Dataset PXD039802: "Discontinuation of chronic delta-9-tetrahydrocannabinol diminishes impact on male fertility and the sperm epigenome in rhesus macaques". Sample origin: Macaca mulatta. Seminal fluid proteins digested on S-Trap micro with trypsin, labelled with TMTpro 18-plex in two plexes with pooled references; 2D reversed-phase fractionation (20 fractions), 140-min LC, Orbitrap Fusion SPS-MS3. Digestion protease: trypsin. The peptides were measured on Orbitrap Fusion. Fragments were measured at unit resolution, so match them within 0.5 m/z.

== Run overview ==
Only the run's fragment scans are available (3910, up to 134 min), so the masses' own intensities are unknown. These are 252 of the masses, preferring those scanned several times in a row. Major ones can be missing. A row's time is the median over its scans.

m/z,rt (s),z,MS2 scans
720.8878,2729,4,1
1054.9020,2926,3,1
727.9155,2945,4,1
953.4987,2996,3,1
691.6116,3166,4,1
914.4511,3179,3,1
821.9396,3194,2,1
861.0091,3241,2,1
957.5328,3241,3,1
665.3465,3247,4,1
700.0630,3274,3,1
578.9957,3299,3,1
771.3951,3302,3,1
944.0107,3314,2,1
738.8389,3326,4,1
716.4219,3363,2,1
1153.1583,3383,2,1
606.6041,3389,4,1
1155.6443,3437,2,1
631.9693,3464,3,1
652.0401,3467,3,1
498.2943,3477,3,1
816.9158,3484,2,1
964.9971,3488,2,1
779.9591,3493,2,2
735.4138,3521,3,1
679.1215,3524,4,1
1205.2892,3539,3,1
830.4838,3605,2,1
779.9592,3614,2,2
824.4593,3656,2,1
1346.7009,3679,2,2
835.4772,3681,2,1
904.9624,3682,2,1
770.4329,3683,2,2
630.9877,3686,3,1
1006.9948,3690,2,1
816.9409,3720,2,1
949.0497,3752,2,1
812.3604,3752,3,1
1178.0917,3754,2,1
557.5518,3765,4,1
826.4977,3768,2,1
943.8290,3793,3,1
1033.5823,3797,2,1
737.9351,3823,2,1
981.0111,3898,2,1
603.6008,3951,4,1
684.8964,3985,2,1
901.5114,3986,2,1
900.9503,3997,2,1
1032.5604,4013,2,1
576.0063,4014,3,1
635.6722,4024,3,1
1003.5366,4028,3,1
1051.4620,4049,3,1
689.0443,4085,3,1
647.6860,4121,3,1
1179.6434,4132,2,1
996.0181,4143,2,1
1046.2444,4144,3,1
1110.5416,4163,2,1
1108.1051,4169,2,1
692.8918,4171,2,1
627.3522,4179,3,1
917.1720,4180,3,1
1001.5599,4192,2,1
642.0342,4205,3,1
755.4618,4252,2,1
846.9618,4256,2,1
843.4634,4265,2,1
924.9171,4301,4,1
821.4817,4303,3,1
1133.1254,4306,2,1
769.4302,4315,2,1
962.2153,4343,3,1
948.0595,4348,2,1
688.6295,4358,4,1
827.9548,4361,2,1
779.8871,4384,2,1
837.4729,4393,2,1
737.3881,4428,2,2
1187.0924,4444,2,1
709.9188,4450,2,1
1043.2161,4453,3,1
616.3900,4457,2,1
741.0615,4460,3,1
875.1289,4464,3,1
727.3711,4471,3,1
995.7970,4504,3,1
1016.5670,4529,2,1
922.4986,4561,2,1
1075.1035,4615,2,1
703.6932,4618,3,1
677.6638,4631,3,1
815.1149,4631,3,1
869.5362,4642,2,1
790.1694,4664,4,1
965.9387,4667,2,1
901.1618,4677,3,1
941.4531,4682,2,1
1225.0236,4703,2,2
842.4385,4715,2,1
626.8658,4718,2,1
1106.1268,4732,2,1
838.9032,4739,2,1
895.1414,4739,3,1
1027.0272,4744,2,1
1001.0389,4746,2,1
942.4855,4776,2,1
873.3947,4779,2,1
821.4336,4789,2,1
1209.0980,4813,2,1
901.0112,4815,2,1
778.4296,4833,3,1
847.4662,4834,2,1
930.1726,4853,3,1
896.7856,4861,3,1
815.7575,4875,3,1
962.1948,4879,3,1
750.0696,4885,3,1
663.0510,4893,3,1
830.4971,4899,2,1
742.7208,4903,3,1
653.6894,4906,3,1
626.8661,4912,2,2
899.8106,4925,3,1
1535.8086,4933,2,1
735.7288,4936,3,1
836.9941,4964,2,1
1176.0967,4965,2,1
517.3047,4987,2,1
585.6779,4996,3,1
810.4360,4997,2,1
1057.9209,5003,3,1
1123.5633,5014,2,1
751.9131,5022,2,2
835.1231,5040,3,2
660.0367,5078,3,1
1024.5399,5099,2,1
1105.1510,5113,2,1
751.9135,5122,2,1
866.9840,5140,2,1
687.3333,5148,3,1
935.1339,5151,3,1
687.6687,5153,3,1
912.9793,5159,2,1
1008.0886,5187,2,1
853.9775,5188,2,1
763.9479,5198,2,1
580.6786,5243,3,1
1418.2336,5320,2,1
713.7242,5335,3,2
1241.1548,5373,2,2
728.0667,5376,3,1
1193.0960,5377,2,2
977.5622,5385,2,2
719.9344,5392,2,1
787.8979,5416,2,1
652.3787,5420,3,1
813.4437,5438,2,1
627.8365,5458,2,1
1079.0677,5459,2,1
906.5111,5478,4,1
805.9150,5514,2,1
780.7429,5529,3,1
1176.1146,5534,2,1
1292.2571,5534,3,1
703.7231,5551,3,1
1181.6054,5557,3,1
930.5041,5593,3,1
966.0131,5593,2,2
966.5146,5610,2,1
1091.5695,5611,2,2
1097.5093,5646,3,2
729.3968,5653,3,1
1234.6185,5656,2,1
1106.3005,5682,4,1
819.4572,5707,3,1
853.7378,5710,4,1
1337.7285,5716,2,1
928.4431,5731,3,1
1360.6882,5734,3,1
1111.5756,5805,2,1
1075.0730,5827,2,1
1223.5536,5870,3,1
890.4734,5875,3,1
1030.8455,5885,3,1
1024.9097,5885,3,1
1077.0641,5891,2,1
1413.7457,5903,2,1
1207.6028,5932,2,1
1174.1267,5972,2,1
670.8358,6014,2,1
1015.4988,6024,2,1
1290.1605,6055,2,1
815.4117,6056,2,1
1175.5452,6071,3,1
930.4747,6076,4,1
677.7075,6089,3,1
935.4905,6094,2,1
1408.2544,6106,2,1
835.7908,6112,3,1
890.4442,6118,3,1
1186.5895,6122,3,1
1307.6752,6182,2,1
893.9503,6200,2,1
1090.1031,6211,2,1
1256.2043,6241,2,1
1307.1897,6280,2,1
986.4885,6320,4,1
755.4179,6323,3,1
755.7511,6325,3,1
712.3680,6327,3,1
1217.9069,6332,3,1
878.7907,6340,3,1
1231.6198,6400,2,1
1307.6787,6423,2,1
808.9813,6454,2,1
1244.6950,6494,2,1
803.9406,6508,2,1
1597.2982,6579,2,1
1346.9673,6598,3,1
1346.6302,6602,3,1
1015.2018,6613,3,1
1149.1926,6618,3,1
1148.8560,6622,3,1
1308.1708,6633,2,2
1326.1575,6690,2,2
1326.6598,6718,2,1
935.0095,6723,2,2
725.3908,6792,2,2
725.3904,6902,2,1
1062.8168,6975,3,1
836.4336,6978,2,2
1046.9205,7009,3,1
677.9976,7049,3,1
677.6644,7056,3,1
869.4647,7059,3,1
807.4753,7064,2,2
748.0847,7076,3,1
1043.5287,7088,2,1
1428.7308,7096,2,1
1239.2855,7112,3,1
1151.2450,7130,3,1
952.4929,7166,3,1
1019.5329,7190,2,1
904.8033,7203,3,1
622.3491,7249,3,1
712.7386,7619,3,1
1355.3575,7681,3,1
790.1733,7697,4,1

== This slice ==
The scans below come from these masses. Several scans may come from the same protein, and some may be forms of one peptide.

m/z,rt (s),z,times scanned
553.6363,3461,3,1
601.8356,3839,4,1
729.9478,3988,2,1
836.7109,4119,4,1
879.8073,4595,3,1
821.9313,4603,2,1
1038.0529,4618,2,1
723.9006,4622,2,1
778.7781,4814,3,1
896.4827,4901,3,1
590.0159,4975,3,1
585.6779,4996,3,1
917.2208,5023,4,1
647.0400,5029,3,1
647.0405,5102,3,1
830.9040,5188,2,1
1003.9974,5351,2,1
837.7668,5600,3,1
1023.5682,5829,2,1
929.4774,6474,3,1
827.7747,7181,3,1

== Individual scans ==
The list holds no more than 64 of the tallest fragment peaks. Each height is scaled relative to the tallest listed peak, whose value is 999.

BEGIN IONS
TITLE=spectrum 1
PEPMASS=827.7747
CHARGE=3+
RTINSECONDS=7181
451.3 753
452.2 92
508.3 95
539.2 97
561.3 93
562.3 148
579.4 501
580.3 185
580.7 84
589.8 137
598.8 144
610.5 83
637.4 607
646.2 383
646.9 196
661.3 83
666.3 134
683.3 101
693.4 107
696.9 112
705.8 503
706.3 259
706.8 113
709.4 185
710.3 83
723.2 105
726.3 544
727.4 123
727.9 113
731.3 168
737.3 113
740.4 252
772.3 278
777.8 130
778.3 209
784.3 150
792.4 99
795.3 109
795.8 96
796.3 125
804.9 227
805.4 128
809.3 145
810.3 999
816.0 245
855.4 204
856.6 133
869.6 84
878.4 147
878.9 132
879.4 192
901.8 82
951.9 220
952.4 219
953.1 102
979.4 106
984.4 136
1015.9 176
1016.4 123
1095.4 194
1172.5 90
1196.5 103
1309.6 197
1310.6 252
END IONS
Ranking:
1) (+304.21)-FQELGSETLTSEEFQK(+304.21) (prob. 0.99)
From: acid phosphatase (ACP3, F7FVP6)
Annotated peaks:
y1	451.3
y2-18	561.3
b2-18 or y2-17	562.3
y2	579.4
b8(2+)	598.8
b9-18(2+)	646.2
b10(2+)	705.8
b3	709.4
b3 iso1	710.3
y3	726.3
y3 iso1	727.4
y4	855.4
y4 iso1	856.6
b13-18(2+)	869.6
b5	879.4
b14(2+) or y14(2+)	951.9
y5	984.4
b15(2+) or y15(2+)	1015.9
b7	1095.4
y7	1172.5
b8	1196.5
b9	1309.6

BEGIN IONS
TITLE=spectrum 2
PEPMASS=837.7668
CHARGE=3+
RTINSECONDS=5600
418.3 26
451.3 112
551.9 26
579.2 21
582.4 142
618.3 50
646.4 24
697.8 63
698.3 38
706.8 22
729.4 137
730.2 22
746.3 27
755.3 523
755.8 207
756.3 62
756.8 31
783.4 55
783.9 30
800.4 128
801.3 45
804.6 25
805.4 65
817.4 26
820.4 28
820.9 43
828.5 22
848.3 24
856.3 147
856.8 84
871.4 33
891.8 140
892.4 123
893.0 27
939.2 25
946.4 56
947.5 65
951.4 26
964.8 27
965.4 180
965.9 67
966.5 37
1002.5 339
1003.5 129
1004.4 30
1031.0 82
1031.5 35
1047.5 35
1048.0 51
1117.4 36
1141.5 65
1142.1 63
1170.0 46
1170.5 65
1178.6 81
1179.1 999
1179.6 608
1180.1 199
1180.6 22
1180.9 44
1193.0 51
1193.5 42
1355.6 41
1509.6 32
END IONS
Ranking:
1) (+304.21)-LAEQAERYEDMAAFMK(+304.21) (prob. 0.99)
From: 14-3-3 protein sigma (SFN, G7MHX1)
Annotated peaks:
b1	418.3
y1	451.3
b7(2+)	551.9
y2	582.4
b3	618.3
b9(2+)	697.8
y3	729.4
b10(2+)	755.3
y4	800.4
y4 iso1	801.3
b5	817.4
b11(2+)	820.9
b12(2+)	856.3
y5	871.4
b13(2+)	891.8
b6	946.4
y13(2+)	947.5
b14(2+)	965.4
y6	1002.5
y6 iso1	1003.5
b15(2+)	1031.0
y15(2+)	1047.5
y7	1117.4
b10	1509.6

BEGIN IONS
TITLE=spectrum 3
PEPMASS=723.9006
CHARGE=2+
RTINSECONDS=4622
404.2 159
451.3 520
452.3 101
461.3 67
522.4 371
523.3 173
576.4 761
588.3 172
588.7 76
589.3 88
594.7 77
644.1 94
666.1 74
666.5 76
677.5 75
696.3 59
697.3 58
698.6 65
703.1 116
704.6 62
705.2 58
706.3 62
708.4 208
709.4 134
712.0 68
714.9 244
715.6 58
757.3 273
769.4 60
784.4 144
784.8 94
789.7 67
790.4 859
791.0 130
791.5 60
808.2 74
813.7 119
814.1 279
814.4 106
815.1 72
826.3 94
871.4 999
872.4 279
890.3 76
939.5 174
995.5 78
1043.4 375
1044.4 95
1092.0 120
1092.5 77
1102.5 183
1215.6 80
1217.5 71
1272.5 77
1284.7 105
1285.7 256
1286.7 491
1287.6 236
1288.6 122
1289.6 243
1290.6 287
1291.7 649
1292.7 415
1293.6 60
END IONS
Ranking:
1) (+304.21)-VGDYSLYIGR (prob. 0.99)
From: Pentraxin family member (APCS, F7H1V9)
Annotated peaks:
b1	404.2
b2	461.3
y9(2+)	522.4
b3	576.4
y6	708.4
precursor-18(2+)	714.9
b5	826.3
y7	871.4
y7 iso1	872.4
b6	939.5
y9	1043.4
y9 iso1	1044.4
b7	1102.5
b8	1215.6
b9	1272.5

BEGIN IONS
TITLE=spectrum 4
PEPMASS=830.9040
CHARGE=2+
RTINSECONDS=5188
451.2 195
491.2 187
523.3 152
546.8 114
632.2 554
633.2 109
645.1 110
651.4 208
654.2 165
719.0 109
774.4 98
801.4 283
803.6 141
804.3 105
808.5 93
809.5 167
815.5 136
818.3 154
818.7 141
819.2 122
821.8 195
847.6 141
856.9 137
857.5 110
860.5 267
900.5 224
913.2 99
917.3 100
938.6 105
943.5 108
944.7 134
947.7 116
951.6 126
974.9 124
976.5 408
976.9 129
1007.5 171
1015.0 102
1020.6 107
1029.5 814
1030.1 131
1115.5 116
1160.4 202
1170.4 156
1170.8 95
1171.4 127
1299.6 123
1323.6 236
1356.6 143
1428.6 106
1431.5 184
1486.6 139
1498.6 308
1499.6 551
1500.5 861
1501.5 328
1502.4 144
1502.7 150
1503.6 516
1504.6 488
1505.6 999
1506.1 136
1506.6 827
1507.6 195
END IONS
Ranking:
1) (+304.21)-GEYFVEMYYR (prob. 0.99)
From: acid phosphatase (ACP3, F7FVP6)
Annotated peaks:
b2	491.2
y4	632.2
y4 iso1	633.2
b3	654.2
b4	801.4
precursor-18(2+)	821.8
y6	860.5
b5	900.5
y7	1007.5
b6	1029.5
b7	1160.4
y8	1170.4
y9	1299.6
b8	1323.6
b9	1486.6

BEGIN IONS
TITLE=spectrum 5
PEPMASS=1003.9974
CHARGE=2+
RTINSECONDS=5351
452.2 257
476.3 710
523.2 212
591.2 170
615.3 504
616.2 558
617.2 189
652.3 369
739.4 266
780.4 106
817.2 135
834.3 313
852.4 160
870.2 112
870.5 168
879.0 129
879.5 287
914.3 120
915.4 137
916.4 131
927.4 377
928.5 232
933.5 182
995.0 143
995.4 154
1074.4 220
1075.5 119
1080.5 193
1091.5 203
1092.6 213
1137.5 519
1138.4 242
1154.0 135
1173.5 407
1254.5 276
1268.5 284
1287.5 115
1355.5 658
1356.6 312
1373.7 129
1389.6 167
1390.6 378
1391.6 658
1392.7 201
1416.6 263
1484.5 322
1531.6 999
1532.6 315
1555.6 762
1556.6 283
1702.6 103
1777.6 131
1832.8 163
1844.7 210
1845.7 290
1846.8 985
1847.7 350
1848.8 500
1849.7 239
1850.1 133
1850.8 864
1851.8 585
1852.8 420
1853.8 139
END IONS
Ranking:
1) (+304.21)-FAESMGFVNEDLSTR (prob. 0.99)
From: Aspartylglucosaminidase (EGK_16258, G7MSC8)
Annotated peaks:
b1	452.2
y4	476.3
b2	523.2
y5	591.2
b3	652.3
b4	739.4
y7-17	817.2
y7	834.3
b5-18	852.4
b5	870.5
y8-18	915.4
b6	927.4
b6 iso1	928.5
y8	933.5
precursor-18(2+)	995.0
b7	1074.4
b7 iso1	1075.5
y9	1080.5
y10	1137.5
y10 iso1	1138.4
b8	1173.5
y11	1268.5
b9	1287.5
y12	1355.5
y12 iso1	1356.6
b10	1416.6
y13	1484.5
b11	1531.6
b11 iso1	1532.6
y14	1555.6
y14 iso1	1556.6
b14	1832.8

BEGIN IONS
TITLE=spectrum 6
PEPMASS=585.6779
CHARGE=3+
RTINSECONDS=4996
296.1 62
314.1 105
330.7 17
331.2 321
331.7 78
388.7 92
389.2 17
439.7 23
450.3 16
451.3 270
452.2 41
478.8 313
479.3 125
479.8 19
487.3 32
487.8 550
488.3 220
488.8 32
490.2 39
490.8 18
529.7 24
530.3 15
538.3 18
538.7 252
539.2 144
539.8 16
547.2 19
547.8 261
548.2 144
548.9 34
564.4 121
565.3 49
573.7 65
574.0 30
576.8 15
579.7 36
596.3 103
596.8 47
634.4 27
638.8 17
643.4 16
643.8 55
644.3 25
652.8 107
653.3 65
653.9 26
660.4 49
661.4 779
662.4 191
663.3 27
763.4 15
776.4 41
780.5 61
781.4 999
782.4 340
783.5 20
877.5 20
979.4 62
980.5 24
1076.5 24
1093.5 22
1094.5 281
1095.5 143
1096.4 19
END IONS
Ranking:
1) (+304.21)-IDTFPTDPIK(+304.21) (prob. 0.99)
From: acid phosphatase (ACP3, F7FVP6)
Annotated peaks:
y3(2+)	331.2
y4(2+)	388.7
y1	451.3
y1 iso1	452.2
y6-18(2+)	478.8
y6(2+)	487.8
b6(2+)	490.2
b7-18(2+)	538.7
b7(2+)	547.8
y2	564.4
y2 iso1	565.3
b8(2+)	596.3
b3	634.4
b9-18(2+)	643.8
b9(2+)	652.8
y9-18(2+)	660.4
y3	661.4
y3 iso1	662.4
y4	776.4
b4	781.4
b4 iso1	782.4
y5	877.5
b6	979.4
b6 iso1	980.5
b7-18	1076.5
b7	1094.5
b7 iso1	1095.5

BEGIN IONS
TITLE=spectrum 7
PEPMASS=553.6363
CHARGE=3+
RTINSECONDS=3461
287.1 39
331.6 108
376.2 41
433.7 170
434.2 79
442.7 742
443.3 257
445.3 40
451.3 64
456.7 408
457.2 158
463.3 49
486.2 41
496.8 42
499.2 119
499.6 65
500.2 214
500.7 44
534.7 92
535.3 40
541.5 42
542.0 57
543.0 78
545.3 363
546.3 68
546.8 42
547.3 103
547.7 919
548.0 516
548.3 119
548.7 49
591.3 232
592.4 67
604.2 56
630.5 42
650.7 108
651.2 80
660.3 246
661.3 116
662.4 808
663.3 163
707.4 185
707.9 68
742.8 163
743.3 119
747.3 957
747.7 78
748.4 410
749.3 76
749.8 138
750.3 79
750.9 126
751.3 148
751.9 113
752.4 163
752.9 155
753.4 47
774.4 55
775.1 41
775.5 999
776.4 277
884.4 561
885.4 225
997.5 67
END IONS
Ranking:
1) (+304.21)-ASQALHSDWLAR (prob. 0.99)
From: Aspartylglucosaminidase (EGK_16258, G7MSC8)
Annotated peaks:
b1	376.2
y7-18(2+)	433.7
y7(2+)	442.7
b2-18	445.3
b6(2+)	456.7
b2	463.3
y8(2+)	499.2
b7(2+)	500.2
y9(2+)	534.7
y4	545.3
y4 iso1	546.3
precursor-18(3+)	547.7
b3	591.3
b3 iso1	592.4
b9(2+)	650.7
y5	660.3
y5 iso1	661.3
b4	662.4
b4 iso1	663.3
b10(2+)	707.4
b11(2+)	742.8
y6	747.3
b5	775.5
b5 iso1	776.4
y7	884.4
y7 iso1	885.4
y8	997.5

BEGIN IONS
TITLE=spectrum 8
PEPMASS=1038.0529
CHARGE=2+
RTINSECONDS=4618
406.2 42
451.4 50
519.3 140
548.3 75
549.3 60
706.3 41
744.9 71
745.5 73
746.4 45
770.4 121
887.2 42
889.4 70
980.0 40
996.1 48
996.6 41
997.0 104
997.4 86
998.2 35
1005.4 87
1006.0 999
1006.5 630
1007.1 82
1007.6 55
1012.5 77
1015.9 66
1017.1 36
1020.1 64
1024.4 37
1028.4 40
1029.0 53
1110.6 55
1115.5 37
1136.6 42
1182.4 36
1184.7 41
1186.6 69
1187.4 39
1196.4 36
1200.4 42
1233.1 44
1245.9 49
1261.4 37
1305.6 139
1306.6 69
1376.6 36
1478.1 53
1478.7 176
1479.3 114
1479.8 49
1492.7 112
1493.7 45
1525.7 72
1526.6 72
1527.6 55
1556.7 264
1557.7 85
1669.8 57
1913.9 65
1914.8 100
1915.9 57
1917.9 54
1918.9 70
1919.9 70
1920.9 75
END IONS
Ranking:
1) (+304.21)-TLPSWATEDAM(+15.99)TK(+304.21) (prob. 0.99)
From: acid phosphatase (ACP3, F7FVP6)
Annotated peaks:
b1	406.2
b2	519.3
y4	770.4
b5	889.4
y6-17	997.4
precursor-18(2+)	1029.0
y7	1115.5
y8	1186.6
y8 iso1	1187.4
b9	1305.6
b9 iso1	1306.6
b10	1376.6
y11	1556.7
y11 iso1	1557.7
y12	1669.8

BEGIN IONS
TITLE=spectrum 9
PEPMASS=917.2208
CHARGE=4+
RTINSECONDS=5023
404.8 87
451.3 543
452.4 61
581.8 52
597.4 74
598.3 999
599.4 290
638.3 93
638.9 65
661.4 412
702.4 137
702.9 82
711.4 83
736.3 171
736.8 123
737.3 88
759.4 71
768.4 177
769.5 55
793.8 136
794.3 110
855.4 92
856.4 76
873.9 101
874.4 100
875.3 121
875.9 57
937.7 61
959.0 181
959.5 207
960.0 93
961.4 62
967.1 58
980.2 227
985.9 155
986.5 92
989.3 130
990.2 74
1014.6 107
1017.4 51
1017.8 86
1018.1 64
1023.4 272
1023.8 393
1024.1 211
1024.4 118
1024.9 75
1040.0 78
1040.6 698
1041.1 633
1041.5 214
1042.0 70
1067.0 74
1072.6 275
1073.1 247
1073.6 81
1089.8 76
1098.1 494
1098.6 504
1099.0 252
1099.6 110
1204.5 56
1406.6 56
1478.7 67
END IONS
Ranking:
1) (+304.21)-AK(+304.21)PEGALQNNDGLYDPDC(+57.02)DESGLFK(+304.21) (prob. 0.99)
From: Epithelial cell adhesion molecule (TACSTD1, Q1WER1)
Annotated peaks:
b2(2+)	404.8
y1	451.3
y1 iso1	452.4
b6(2+)	581.8
y2	598.3
y2 iso1	599.4
b7(2+)	638.3
b8(2+)	702.4
y3	711.4
y10(2+)	736.3
b9(2+)	759.4
y4	768.4
y4 iso1	769.5
y11(2+)	793.8
y5	855.4
b11(2+)	873.9
y12(2+)	875.3
b13(2+)	959.5
y15(2+)	1018.1
b14(2+)	1040.6
b15(2+)	1098.6

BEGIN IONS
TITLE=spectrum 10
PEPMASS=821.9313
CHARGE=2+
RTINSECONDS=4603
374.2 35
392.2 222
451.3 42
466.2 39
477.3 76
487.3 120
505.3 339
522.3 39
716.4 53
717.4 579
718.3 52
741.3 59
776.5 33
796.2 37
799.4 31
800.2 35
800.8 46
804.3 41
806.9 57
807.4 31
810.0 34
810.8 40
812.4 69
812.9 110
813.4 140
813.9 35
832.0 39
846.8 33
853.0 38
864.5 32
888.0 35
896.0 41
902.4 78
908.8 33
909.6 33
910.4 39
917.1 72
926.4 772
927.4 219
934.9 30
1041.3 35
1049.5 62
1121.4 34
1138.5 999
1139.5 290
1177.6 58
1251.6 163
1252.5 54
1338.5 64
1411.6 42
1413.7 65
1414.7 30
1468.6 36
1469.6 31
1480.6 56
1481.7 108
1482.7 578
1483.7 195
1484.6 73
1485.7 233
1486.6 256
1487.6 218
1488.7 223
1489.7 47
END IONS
Ranking:
1) (+304.21)-SIPDNAFQSFGR (prob. 0.99)
From: Chondroadherin (CHAD, A0A5F8A6P0)
Annotated peaks:
b1	392.2
y4	466.2
a2	477.3
b2-18	487.3
b2	505.3
b4	717.4
b4 iso1	718.3
y6	741.3
y7	812.4
precursor-18(2+)	812.9
b6	902.4
y8	926.4
y8 iso1	927.4
y9	1041.3
b7	1049.5
y10-17	1121.4
y10	1138.5
y10 iso1	1139.5
b8	1177.6
y11	1251.6
y11 iso1	1252.5
b10	1411.6
b11	1468.6
b11 iso1	1469.6

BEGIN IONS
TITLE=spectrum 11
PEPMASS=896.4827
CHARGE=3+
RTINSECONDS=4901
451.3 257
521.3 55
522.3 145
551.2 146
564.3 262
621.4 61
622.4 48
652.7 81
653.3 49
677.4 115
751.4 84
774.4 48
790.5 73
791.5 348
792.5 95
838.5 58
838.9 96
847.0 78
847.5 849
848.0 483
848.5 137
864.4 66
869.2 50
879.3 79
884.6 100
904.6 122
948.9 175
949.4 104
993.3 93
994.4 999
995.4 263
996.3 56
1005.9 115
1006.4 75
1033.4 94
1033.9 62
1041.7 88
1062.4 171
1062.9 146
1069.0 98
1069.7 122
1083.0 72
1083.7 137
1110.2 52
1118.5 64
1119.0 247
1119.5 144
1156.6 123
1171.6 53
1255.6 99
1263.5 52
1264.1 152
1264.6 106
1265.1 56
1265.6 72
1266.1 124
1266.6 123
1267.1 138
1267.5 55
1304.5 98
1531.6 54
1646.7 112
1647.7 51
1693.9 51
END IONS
Ranking:
1) (+304.21)-MDAEQDPNVQVDHLNLLK(+304.21) (prob. 0.99)
From: Nucleobindin-1 (NUCB1, F6ZVE3)
Annotated peaks:
y1	451.3
y6(2+)	521.3
b2	551.2
y2	564.3
b9(2+)	652.7
y3	677.4
b4	751.4
y4	791.5
y4 iso1	792.5
y12-18(2+)	838.5
y12(2+)	847.5
b5	879.3
y5	904.6
b14(2+)	948.9
b6	994.4
b6 iso1	995.4
b15(2+)	1005.9
y15(2+)	1033.4
y6	1041.7
b16(2+)	1062.4
y16(2+)	1069.0
b17-18(2+)	1110.2
b17(2+)	1119.0
y7	1156.6
y8	1255.6
b9	1304.5
b11	1531.6
b12	1646.7
b12 iso1	1647.7
y12	1693.9

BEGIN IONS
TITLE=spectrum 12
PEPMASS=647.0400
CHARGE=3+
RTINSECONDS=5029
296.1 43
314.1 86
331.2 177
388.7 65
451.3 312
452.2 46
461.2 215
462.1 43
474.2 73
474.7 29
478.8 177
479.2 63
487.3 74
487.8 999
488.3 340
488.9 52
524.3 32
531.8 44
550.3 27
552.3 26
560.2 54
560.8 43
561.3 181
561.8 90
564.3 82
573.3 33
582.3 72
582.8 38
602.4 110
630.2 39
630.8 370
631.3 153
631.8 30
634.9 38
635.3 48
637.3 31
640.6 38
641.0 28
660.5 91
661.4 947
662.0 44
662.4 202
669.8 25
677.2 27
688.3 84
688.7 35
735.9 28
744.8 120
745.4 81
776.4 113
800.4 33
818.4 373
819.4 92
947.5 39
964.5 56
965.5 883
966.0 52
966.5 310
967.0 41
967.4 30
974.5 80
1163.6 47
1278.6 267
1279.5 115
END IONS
Relative to scan 6, this peptide measures about 184.09 Da heavier. The peaks in common include scan 6's y1, y2, y3, y3(2+), y4, y4(2+) and y6(2+). Shifted by that mass, divided by the ion's charge: that scan's b3 to 818.4 (b5 here), b4 to 965.5 (b6 here), b6 to 1163.6 (b8 here), b6(2+) to 582.3 (b8(2+) here), b7 to 1278.6 (b9 here).
Ranking:
1) (+304.21)-SPIDTFPTDPIK(+304.21) (prob. 0.99)
From: acid phosphatase (ACP3, F7FVP6)
Annotated peaks:
y3(2+)	331.2
y4(2+)	388.7
y1	451.3
y1 iso1	452.2
a2	461.2
b6-18(2+)	474.2
y6-18(2+)	478.8
y6(2+)	487.8
b7(2+)	531.8
y7-18(2+)	552.3
y7(2+)	561.3
y2	564.3
b8-18(2+)	573.3
b8(2+)	582.3
b3	602.4
b9-18(2+)	630.8
y9-18(2+)	660.5
y3	661.4
b10(2+)	688.3
b11-18(2+)	735.9
b11(2+)	744.8
y4	776.4
b5-18	800.4
b5	818.4
b5 iso1	819.4
b6-18	947.5
b6	965.5
y6	974.5
b8	1163.6
b9	1278.6
b9 iso1	1279.5

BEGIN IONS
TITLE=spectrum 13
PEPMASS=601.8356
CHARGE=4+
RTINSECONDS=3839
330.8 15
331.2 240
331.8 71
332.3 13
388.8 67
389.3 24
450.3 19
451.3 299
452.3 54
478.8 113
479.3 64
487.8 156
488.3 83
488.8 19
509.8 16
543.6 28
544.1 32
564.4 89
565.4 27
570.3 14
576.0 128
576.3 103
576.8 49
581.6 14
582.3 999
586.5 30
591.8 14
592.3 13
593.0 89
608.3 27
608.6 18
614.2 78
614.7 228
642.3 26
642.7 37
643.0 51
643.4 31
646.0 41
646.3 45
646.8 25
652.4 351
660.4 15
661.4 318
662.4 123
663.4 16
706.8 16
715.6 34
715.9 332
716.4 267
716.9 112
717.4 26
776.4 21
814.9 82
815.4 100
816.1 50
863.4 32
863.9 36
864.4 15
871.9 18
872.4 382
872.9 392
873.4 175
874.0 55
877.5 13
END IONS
Compared with scan 12, the neutral mass is about 465.22 Da heavier. Recurring here: that scan's y1, y2, y3, y3(2+), y4 and y6(2+).
Ranking:
1) (+304.21)-HGDRSPIDTFPTDPIK(+304.21) (prob. 0.99)
From: acid phosphatase (ACP3, F7FVP6)
Annotated peaks:
y3(2+)	331.2
y1	451.3
y1 iso1	452.3
y6(2+)	487.8
y2	564.4
y2 iso1	565.4
b13(3+)	582.3
b3	614.2
b9(2+)	642.3
b15(3+)	652.4
y3	661.4
y3 iso1	662.4
b10(2+)	715.9
y4	776.4
b12(2+)	815.4
b13(2+)	872.9

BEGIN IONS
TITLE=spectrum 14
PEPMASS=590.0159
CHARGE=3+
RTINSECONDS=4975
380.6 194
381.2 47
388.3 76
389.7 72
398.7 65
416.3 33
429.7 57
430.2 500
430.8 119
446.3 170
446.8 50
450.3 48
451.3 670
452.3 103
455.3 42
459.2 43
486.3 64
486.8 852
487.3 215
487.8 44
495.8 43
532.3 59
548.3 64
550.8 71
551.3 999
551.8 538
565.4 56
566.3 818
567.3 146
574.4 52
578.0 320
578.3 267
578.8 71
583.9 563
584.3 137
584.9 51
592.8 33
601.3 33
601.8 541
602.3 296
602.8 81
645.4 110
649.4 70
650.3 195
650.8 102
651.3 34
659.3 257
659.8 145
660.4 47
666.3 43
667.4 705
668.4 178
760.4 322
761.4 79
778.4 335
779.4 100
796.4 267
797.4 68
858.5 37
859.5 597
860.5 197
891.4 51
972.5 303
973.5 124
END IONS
Ranking:
1) (+304.21)-QVIDVLETDK(+304.21) (prob. 0.99)
From: Nucleobindin-2 (NUCB2, H9EMB8)
Annotated peaks:
y4(2+)	398.7
b5(2+)	430.2
y5-18(2+)	446.3
y1	451.3
y1 iso1	452.3
y5(2+)	455.3
b6(2+)	486.8
b2	532.3
y2-18	548.3
b7(2+)	551.3
y2	566.3
y2 iso1	567.3
precursor-18(3+)	583.9
b8(2+)	601.8
b3	645.4
y3-18	649.4
y3-17 or b9-18(2+)	650.3
b9(2+) or y9-18(2+)	659.3
y3	667.4
b4	760.4
b4 iso1	761.4
y4	796.4
y4 iso1	797.4
b5	859.5
b5 iso1	860.5
b6	972.5
b6 iso1	973.5

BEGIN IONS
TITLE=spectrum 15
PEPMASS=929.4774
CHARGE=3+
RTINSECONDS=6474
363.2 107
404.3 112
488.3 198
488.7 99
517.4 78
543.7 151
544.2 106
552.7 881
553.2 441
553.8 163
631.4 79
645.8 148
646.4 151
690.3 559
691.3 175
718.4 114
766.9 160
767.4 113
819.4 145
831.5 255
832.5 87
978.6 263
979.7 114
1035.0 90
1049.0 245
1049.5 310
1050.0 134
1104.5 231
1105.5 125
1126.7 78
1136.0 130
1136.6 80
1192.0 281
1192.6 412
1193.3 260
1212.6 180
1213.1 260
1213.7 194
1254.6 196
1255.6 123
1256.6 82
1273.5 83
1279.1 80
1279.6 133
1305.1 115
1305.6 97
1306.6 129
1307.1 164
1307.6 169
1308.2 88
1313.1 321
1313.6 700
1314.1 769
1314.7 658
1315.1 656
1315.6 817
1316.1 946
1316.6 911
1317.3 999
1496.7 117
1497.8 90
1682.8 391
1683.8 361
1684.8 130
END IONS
Ranking:
1) (+304.21)-VLNSIFFELEADEREPTESTR (prob. 0.99)
From: Angiotensinogen (AGT, G7MFR4)
Annotated peaks:
y3	363.2
b1	404.3
y8(2+)	488.3
b2	517.4
y9(2+)	552.7
b3	631.4
y11(2+)	645.8
y6	690.3
y6 iso1	691.3
b4	718.4
y13(2+)	766.9
y7	819.4
b5 or y14(2+)	831.5
b6 or y16(2+)	978.6
y17(2+)	1035.0
b15(2+)	1049.5
y9	1104.5
y9 iso1	1105.5
y19-18(2+)	1126.7
y19(2+)	1136.0
y20(2+)	1192.0
b18(2+)	1213.1
b8	1254.6
b8 iso1	1255.6
b20(2+)	1307.1
b10	1496.7
b10 iso1	1497.8
b12	1682.8
b12 iso1	1683.8

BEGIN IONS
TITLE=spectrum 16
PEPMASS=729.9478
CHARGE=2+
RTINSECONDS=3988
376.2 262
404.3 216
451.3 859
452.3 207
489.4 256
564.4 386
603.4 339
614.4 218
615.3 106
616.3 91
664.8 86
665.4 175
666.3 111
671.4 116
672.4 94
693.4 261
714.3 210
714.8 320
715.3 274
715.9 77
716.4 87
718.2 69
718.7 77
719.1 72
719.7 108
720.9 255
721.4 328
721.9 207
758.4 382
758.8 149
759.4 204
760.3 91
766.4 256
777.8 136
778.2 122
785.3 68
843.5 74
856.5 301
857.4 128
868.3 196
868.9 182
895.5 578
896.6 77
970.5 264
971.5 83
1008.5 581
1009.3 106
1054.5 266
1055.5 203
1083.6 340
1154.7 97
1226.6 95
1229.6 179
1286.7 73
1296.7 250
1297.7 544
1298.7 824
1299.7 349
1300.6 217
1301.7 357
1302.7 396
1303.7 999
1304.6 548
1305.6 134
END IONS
Ranking:
1) (+304.21)-ALNYEIK(+304.21) (prob. 0.99)
From: Pentraxin family member (APCS, F7H1V9)
Annotated peaks:
b1	376.2
y1	451.3
y1 iso1	452.3
b2	489.4
y2	564.4
b3	603.4
y3	693.4
precursor-18(2+)	720.9
b4	766.4
y4	856.5
y4 iso1	857.4
b5	895.5
b5 iso1	896.6
y5	970.5
y5 iso1	971.5
b6	1008.5
b6 iso1	1009.3
y6	1083.6

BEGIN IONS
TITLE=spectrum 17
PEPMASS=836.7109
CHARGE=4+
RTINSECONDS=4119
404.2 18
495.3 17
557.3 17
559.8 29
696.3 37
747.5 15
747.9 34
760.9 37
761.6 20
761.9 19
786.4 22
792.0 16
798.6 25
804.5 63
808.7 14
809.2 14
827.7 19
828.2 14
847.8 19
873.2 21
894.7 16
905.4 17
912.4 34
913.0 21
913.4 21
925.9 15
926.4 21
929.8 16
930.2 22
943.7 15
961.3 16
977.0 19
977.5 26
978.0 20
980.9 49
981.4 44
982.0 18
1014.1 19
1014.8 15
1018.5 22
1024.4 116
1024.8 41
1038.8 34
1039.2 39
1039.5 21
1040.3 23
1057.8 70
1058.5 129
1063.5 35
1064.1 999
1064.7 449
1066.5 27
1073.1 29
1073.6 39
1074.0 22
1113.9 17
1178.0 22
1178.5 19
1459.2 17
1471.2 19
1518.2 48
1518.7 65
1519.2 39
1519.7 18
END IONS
Ranking:
1) (+304.21)-VLSSIEQK(+304.21)SNEEGSEEK(+304.21)GPEVR (prob. 0.99)
From: 14-3-3 protein sigma (SFN, G7MHX1)
Annotated peaks:
y7(2+)	559.8
y10(2+)	696.3
y11(2+)	760.9
b5-18	786.4
b5	804.5
b20(3+)	1024.4
b16(2+)	1178.0

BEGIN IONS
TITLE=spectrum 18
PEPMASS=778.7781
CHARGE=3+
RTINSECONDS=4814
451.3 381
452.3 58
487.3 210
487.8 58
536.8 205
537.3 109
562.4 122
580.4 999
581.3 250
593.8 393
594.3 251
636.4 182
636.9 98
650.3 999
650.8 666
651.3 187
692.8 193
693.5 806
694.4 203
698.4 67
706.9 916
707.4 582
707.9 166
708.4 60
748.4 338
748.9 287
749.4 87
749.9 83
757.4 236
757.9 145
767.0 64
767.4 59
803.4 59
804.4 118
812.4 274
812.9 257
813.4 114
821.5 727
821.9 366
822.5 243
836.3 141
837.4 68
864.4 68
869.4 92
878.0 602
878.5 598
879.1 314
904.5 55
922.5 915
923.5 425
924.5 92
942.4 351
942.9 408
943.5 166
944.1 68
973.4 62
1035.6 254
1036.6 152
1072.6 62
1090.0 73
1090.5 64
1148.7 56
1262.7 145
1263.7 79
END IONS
Ranking:
1) (+304.21)-ESVTDHVNLITQLEK(+304.21) (prob. 0.99)
From: Pentraxin family member (APCS, F7H1V9)
Annotated peaks:
y1	451.3
y1 iso1	452.3
b6(2+)	487.3
b7(2+)	536.8
y2-18	562.4
y2	580.4
y2 iso1	581.3
b8(2+)	593.8
b9(2+)	650.3
y3	693.5
y3 iso1	694.4
b10(2+)	706.9
b11-18(2+)	748.4
b11(2+)	757.4
y4-18	803.4
y4-17	804.4
b12-18(2+)	812.4
y4	821.5
b5	836.3
b5 iso1	837.4
b13-17(2+) or b13-18(2+)	869.4
b13(2+)	878.0
y5-18	904.5
y5	922.5
y5 iso1	923.5
b14(2+)	942.9
b6	973.4
y6	1035.6
y6 iso1	1036.6
b7	1072.6
y7	1148.7
y8	1262.7
y8 iso1	1263.7

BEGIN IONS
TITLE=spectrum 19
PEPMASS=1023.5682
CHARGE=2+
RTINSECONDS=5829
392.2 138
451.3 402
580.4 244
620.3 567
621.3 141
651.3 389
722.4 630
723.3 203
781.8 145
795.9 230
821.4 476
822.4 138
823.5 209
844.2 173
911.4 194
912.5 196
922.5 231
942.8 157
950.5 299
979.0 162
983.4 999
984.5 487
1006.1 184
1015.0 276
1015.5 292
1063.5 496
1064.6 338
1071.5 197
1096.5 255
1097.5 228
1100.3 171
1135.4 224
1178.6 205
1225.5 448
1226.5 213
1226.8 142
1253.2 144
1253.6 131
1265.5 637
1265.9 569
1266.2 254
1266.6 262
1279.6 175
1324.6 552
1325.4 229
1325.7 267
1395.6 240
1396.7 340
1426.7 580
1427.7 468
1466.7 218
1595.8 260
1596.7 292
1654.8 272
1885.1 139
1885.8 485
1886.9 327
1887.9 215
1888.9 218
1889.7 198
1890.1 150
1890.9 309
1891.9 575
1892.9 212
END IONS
Ranking:
1) (+304.21)-SLDFTDLEVAAEK(+304.21) (prob. 0.99)
From: Angiotensinogen (AGT, G7MFR4)
Annotated peaks:
b1	392.2
y1	451.3
y2	580.4
b3	620.3
b3 iso1	621.3
y3	651.3
y4	722.4
y4 iso1	723.3
y5	821.4
y5 iso1	822.4
y6	950.5
b6	983.4
b6 iso1	984.5
precursor-17(2+)	1015.5
y7	1063.5
y7 iso1	1064.6
b7	1096.5
y8	1178.6
b8	1225.5
b8 iso1	1226.5
y9	1279.6
b9	1324.6
b10	1395.6
y10	1426.7
y10 iso1	1427.7
b11	1466.7
b12	1595.8
b12 iso1	1596.7
y12	1654.8

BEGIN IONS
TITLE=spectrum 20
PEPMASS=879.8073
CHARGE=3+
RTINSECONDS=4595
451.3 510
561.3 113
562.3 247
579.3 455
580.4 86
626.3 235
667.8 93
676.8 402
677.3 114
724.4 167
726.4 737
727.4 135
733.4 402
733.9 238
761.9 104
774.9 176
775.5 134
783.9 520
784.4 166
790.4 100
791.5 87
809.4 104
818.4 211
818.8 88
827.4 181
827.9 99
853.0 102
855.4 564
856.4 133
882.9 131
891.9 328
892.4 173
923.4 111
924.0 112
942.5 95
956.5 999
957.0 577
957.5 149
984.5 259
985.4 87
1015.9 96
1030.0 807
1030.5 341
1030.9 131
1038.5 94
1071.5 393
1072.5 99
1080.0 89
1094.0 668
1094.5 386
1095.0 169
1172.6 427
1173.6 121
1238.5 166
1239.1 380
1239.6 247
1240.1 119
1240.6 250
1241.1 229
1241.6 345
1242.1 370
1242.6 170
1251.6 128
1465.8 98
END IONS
Compared with scan 1, the neutral mass is about 156.10 Da heavier. Shared peaks include scan 1's y1, y2, y3, y4, y5 and y7. Shifted by that mass, divided by the ion's charge: that scan's b7 to 1251.6 (b8 here), b8(2+) to 676.8 (b9(2+) here), b9 to 1465.8 (b10 here), b10(2+) to 783.9 (b11(2+) here).
Ranking:
1) (+304.21)-RFQELGSETLTSEEFQK(+304.21) (prob. 0.99)
From: acid phosphatase (ACP3, F7FVP6)
Annotated peaks:
y1	451.3
y2-18	561.3
y2	579.3
b8(2+)	626.3
b9-18(2+)	667.8
b9(2+)	676.8
b10-18(2+)	724.4
y3	726.4
y3 iso1	727.4
b10(2+)	733.4
b11-18(2+)	774.9
b11(2+)	783.9
b12-18(2+)	818.4
b12(2+)	827.4
y4	855.4
y4 iso1	856.4
b13-18(2+)	882.9
b13(2+)	891.9
y14-18(2+)	942.5
b14(2+)	956.5
y5	984.5
y5 iso1	985.4
y15(2+)	1015.9
b15(2+)	1030.0
y6	1071.5
y6 iso1	1072.5
y16-18(2+)	1080.0
b16(2+)	1094.0
y7	1172.6
y7 iso1	1173.6
b8	1251.6
b10	1465.8

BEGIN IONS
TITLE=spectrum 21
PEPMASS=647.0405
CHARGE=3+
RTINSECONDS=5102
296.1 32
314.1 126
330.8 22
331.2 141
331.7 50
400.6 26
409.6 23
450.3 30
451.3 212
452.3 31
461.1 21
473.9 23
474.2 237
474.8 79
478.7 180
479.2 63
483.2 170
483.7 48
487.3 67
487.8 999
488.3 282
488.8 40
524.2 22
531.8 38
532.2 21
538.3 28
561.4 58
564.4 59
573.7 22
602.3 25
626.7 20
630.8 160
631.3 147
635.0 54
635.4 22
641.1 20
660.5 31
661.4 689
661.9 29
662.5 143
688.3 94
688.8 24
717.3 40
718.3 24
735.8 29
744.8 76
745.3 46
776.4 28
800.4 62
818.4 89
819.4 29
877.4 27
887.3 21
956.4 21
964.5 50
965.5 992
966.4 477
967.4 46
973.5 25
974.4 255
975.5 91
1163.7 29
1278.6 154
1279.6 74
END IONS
Same precursor as scan 12. The peaks in common include scan 12's y1, y2, y3, y3(2+), y4, y6, y6(2+) and y7(2+).
Ranking:
1) (+304.21)-SPIDTFPTDPIK(+304.21) (prob. 0.99)
From: acid phosphatase (ACP3, F7FVP6)
Annotated peaks:
y3(2+)	331.2
y1	451.3
y1 iso1	452.3
b6-18(2+)	474.2
y6-18(2+)	478.7
b6(2+)	483.2
y6(2+)	487.8
b7(2+)	531.8
y7(2+)	561.4
y2	564.4
b3	602.3
b9-18(2+)	630.8
y3	661.4
b10(2+)	688.3
b11(2+)	744.8
y4	776.4
b5-18	800.4
b5	818.4
b5 iso1	819.4
y5	877.4
b6	965.5
b6 iso1	966.4
y6	974.4
y6 iso1	975.5
b8	1163.7
b9	1278.6
b9 iso1	1279.6

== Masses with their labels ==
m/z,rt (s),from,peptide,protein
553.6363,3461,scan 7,(+304.21)-ASQALHSDWLAR,Aspartylglucosaminidase (G7MSC8)
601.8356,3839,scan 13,(+304.21)-HGDRSPIDTFPTDPIK(+304.21),ACP3
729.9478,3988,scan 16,(+304.21)-ALNYEIK(+304.21),APCS
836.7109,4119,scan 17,(+304.21)-VLSSIEQK(+304.21)SNEEGSEEK(+304.21)GPEVR,SFN
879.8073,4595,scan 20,(+304.21)-RFQELGSETLTSEEFQK(+304.21),ACP3
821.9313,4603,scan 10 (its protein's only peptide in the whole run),(+304.21)-SIPDNAFQSFGR,CHAD (rests on one peptide)
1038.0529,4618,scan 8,(+304.21)-TLPSWATEDAM(+15.99)TK(+304.21),ACP3
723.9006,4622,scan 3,(+304.21)-VGDYSLYIGR,APCS
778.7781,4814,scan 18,(+304.21)-ESVTDHVNLITQLEK(+304.21),APCS
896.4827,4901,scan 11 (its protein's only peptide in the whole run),(+304.21)-MDAEQDPNVQVDHLNLLK(+304.21),NUCB1 (rests on one peptide)
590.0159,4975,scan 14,(+304.21)-QVIDVLETDK(+304.21),NUCB2
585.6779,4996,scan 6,(+304.21)-IDTFPTDPIK(+304.21),ACP3
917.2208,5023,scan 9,(+304.21)-AK(+304.21)PEGALQNNDGLYDPDC(+57.02)DESGLFK(+304.21),TACSTD1
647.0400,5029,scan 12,(+304.21)-SPIDTFPTDPIK(+304.21),ACP3
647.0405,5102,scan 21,(+304.21)-SPIDTFPTDPIK(+304.21),ACP3
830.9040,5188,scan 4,(+304.21)-GEYFVEMYYR,ACP3
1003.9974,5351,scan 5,(+304.21)-FAESMGFVNEDLSTR,Aspartylglucosaminidase (G7MSC8)
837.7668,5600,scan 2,(+304.21)-LAEQAERYEDMAAFMK(+304.21),SFN
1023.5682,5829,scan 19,(+304.21)-SLDFTDLEVAAEK(+304.21),AGT
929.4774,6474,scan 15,(+304.21)-VLNSIFFELEADEREPTESTR,AGT
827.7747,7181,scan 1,(+304.21)-FQELGSETLTSEEFQK(+304.21),ACP3

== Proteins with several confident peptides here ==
- Scans 1, 4, 6, 8, 12, 13, 20 and 21: 7 peptides of acid phosphatase (ACP3, F7FVP6). These scans cover residues 44-59, 163-179, 222-234 and 323-332 of its 418 residues.
- Scans 2 and 17: 2 peptides of 14-3-3 protein sigma (SFN, G7MHX1). These scans cover residues 12-27 and 61-82 of its 248 residues.
- Scans 3, 16 and 18: 3 peptides of Pentraxin family member (APCS, F7H1V9). These scans cover residues 33-47, 87-96 and 206-212 of its 223 residues.
- Scans 5 and 7: 2 peptides of Aspartylglucosaminidase (EGK_16258, G7MSC8). These scans cover residues 135-161 of its 347 residues.
- Scans 15 and 19: 2 peptides of Angiotensinogen (AGT, G7MFR4). These scans cover residues 238-250 and 424-444 of its 485 residues.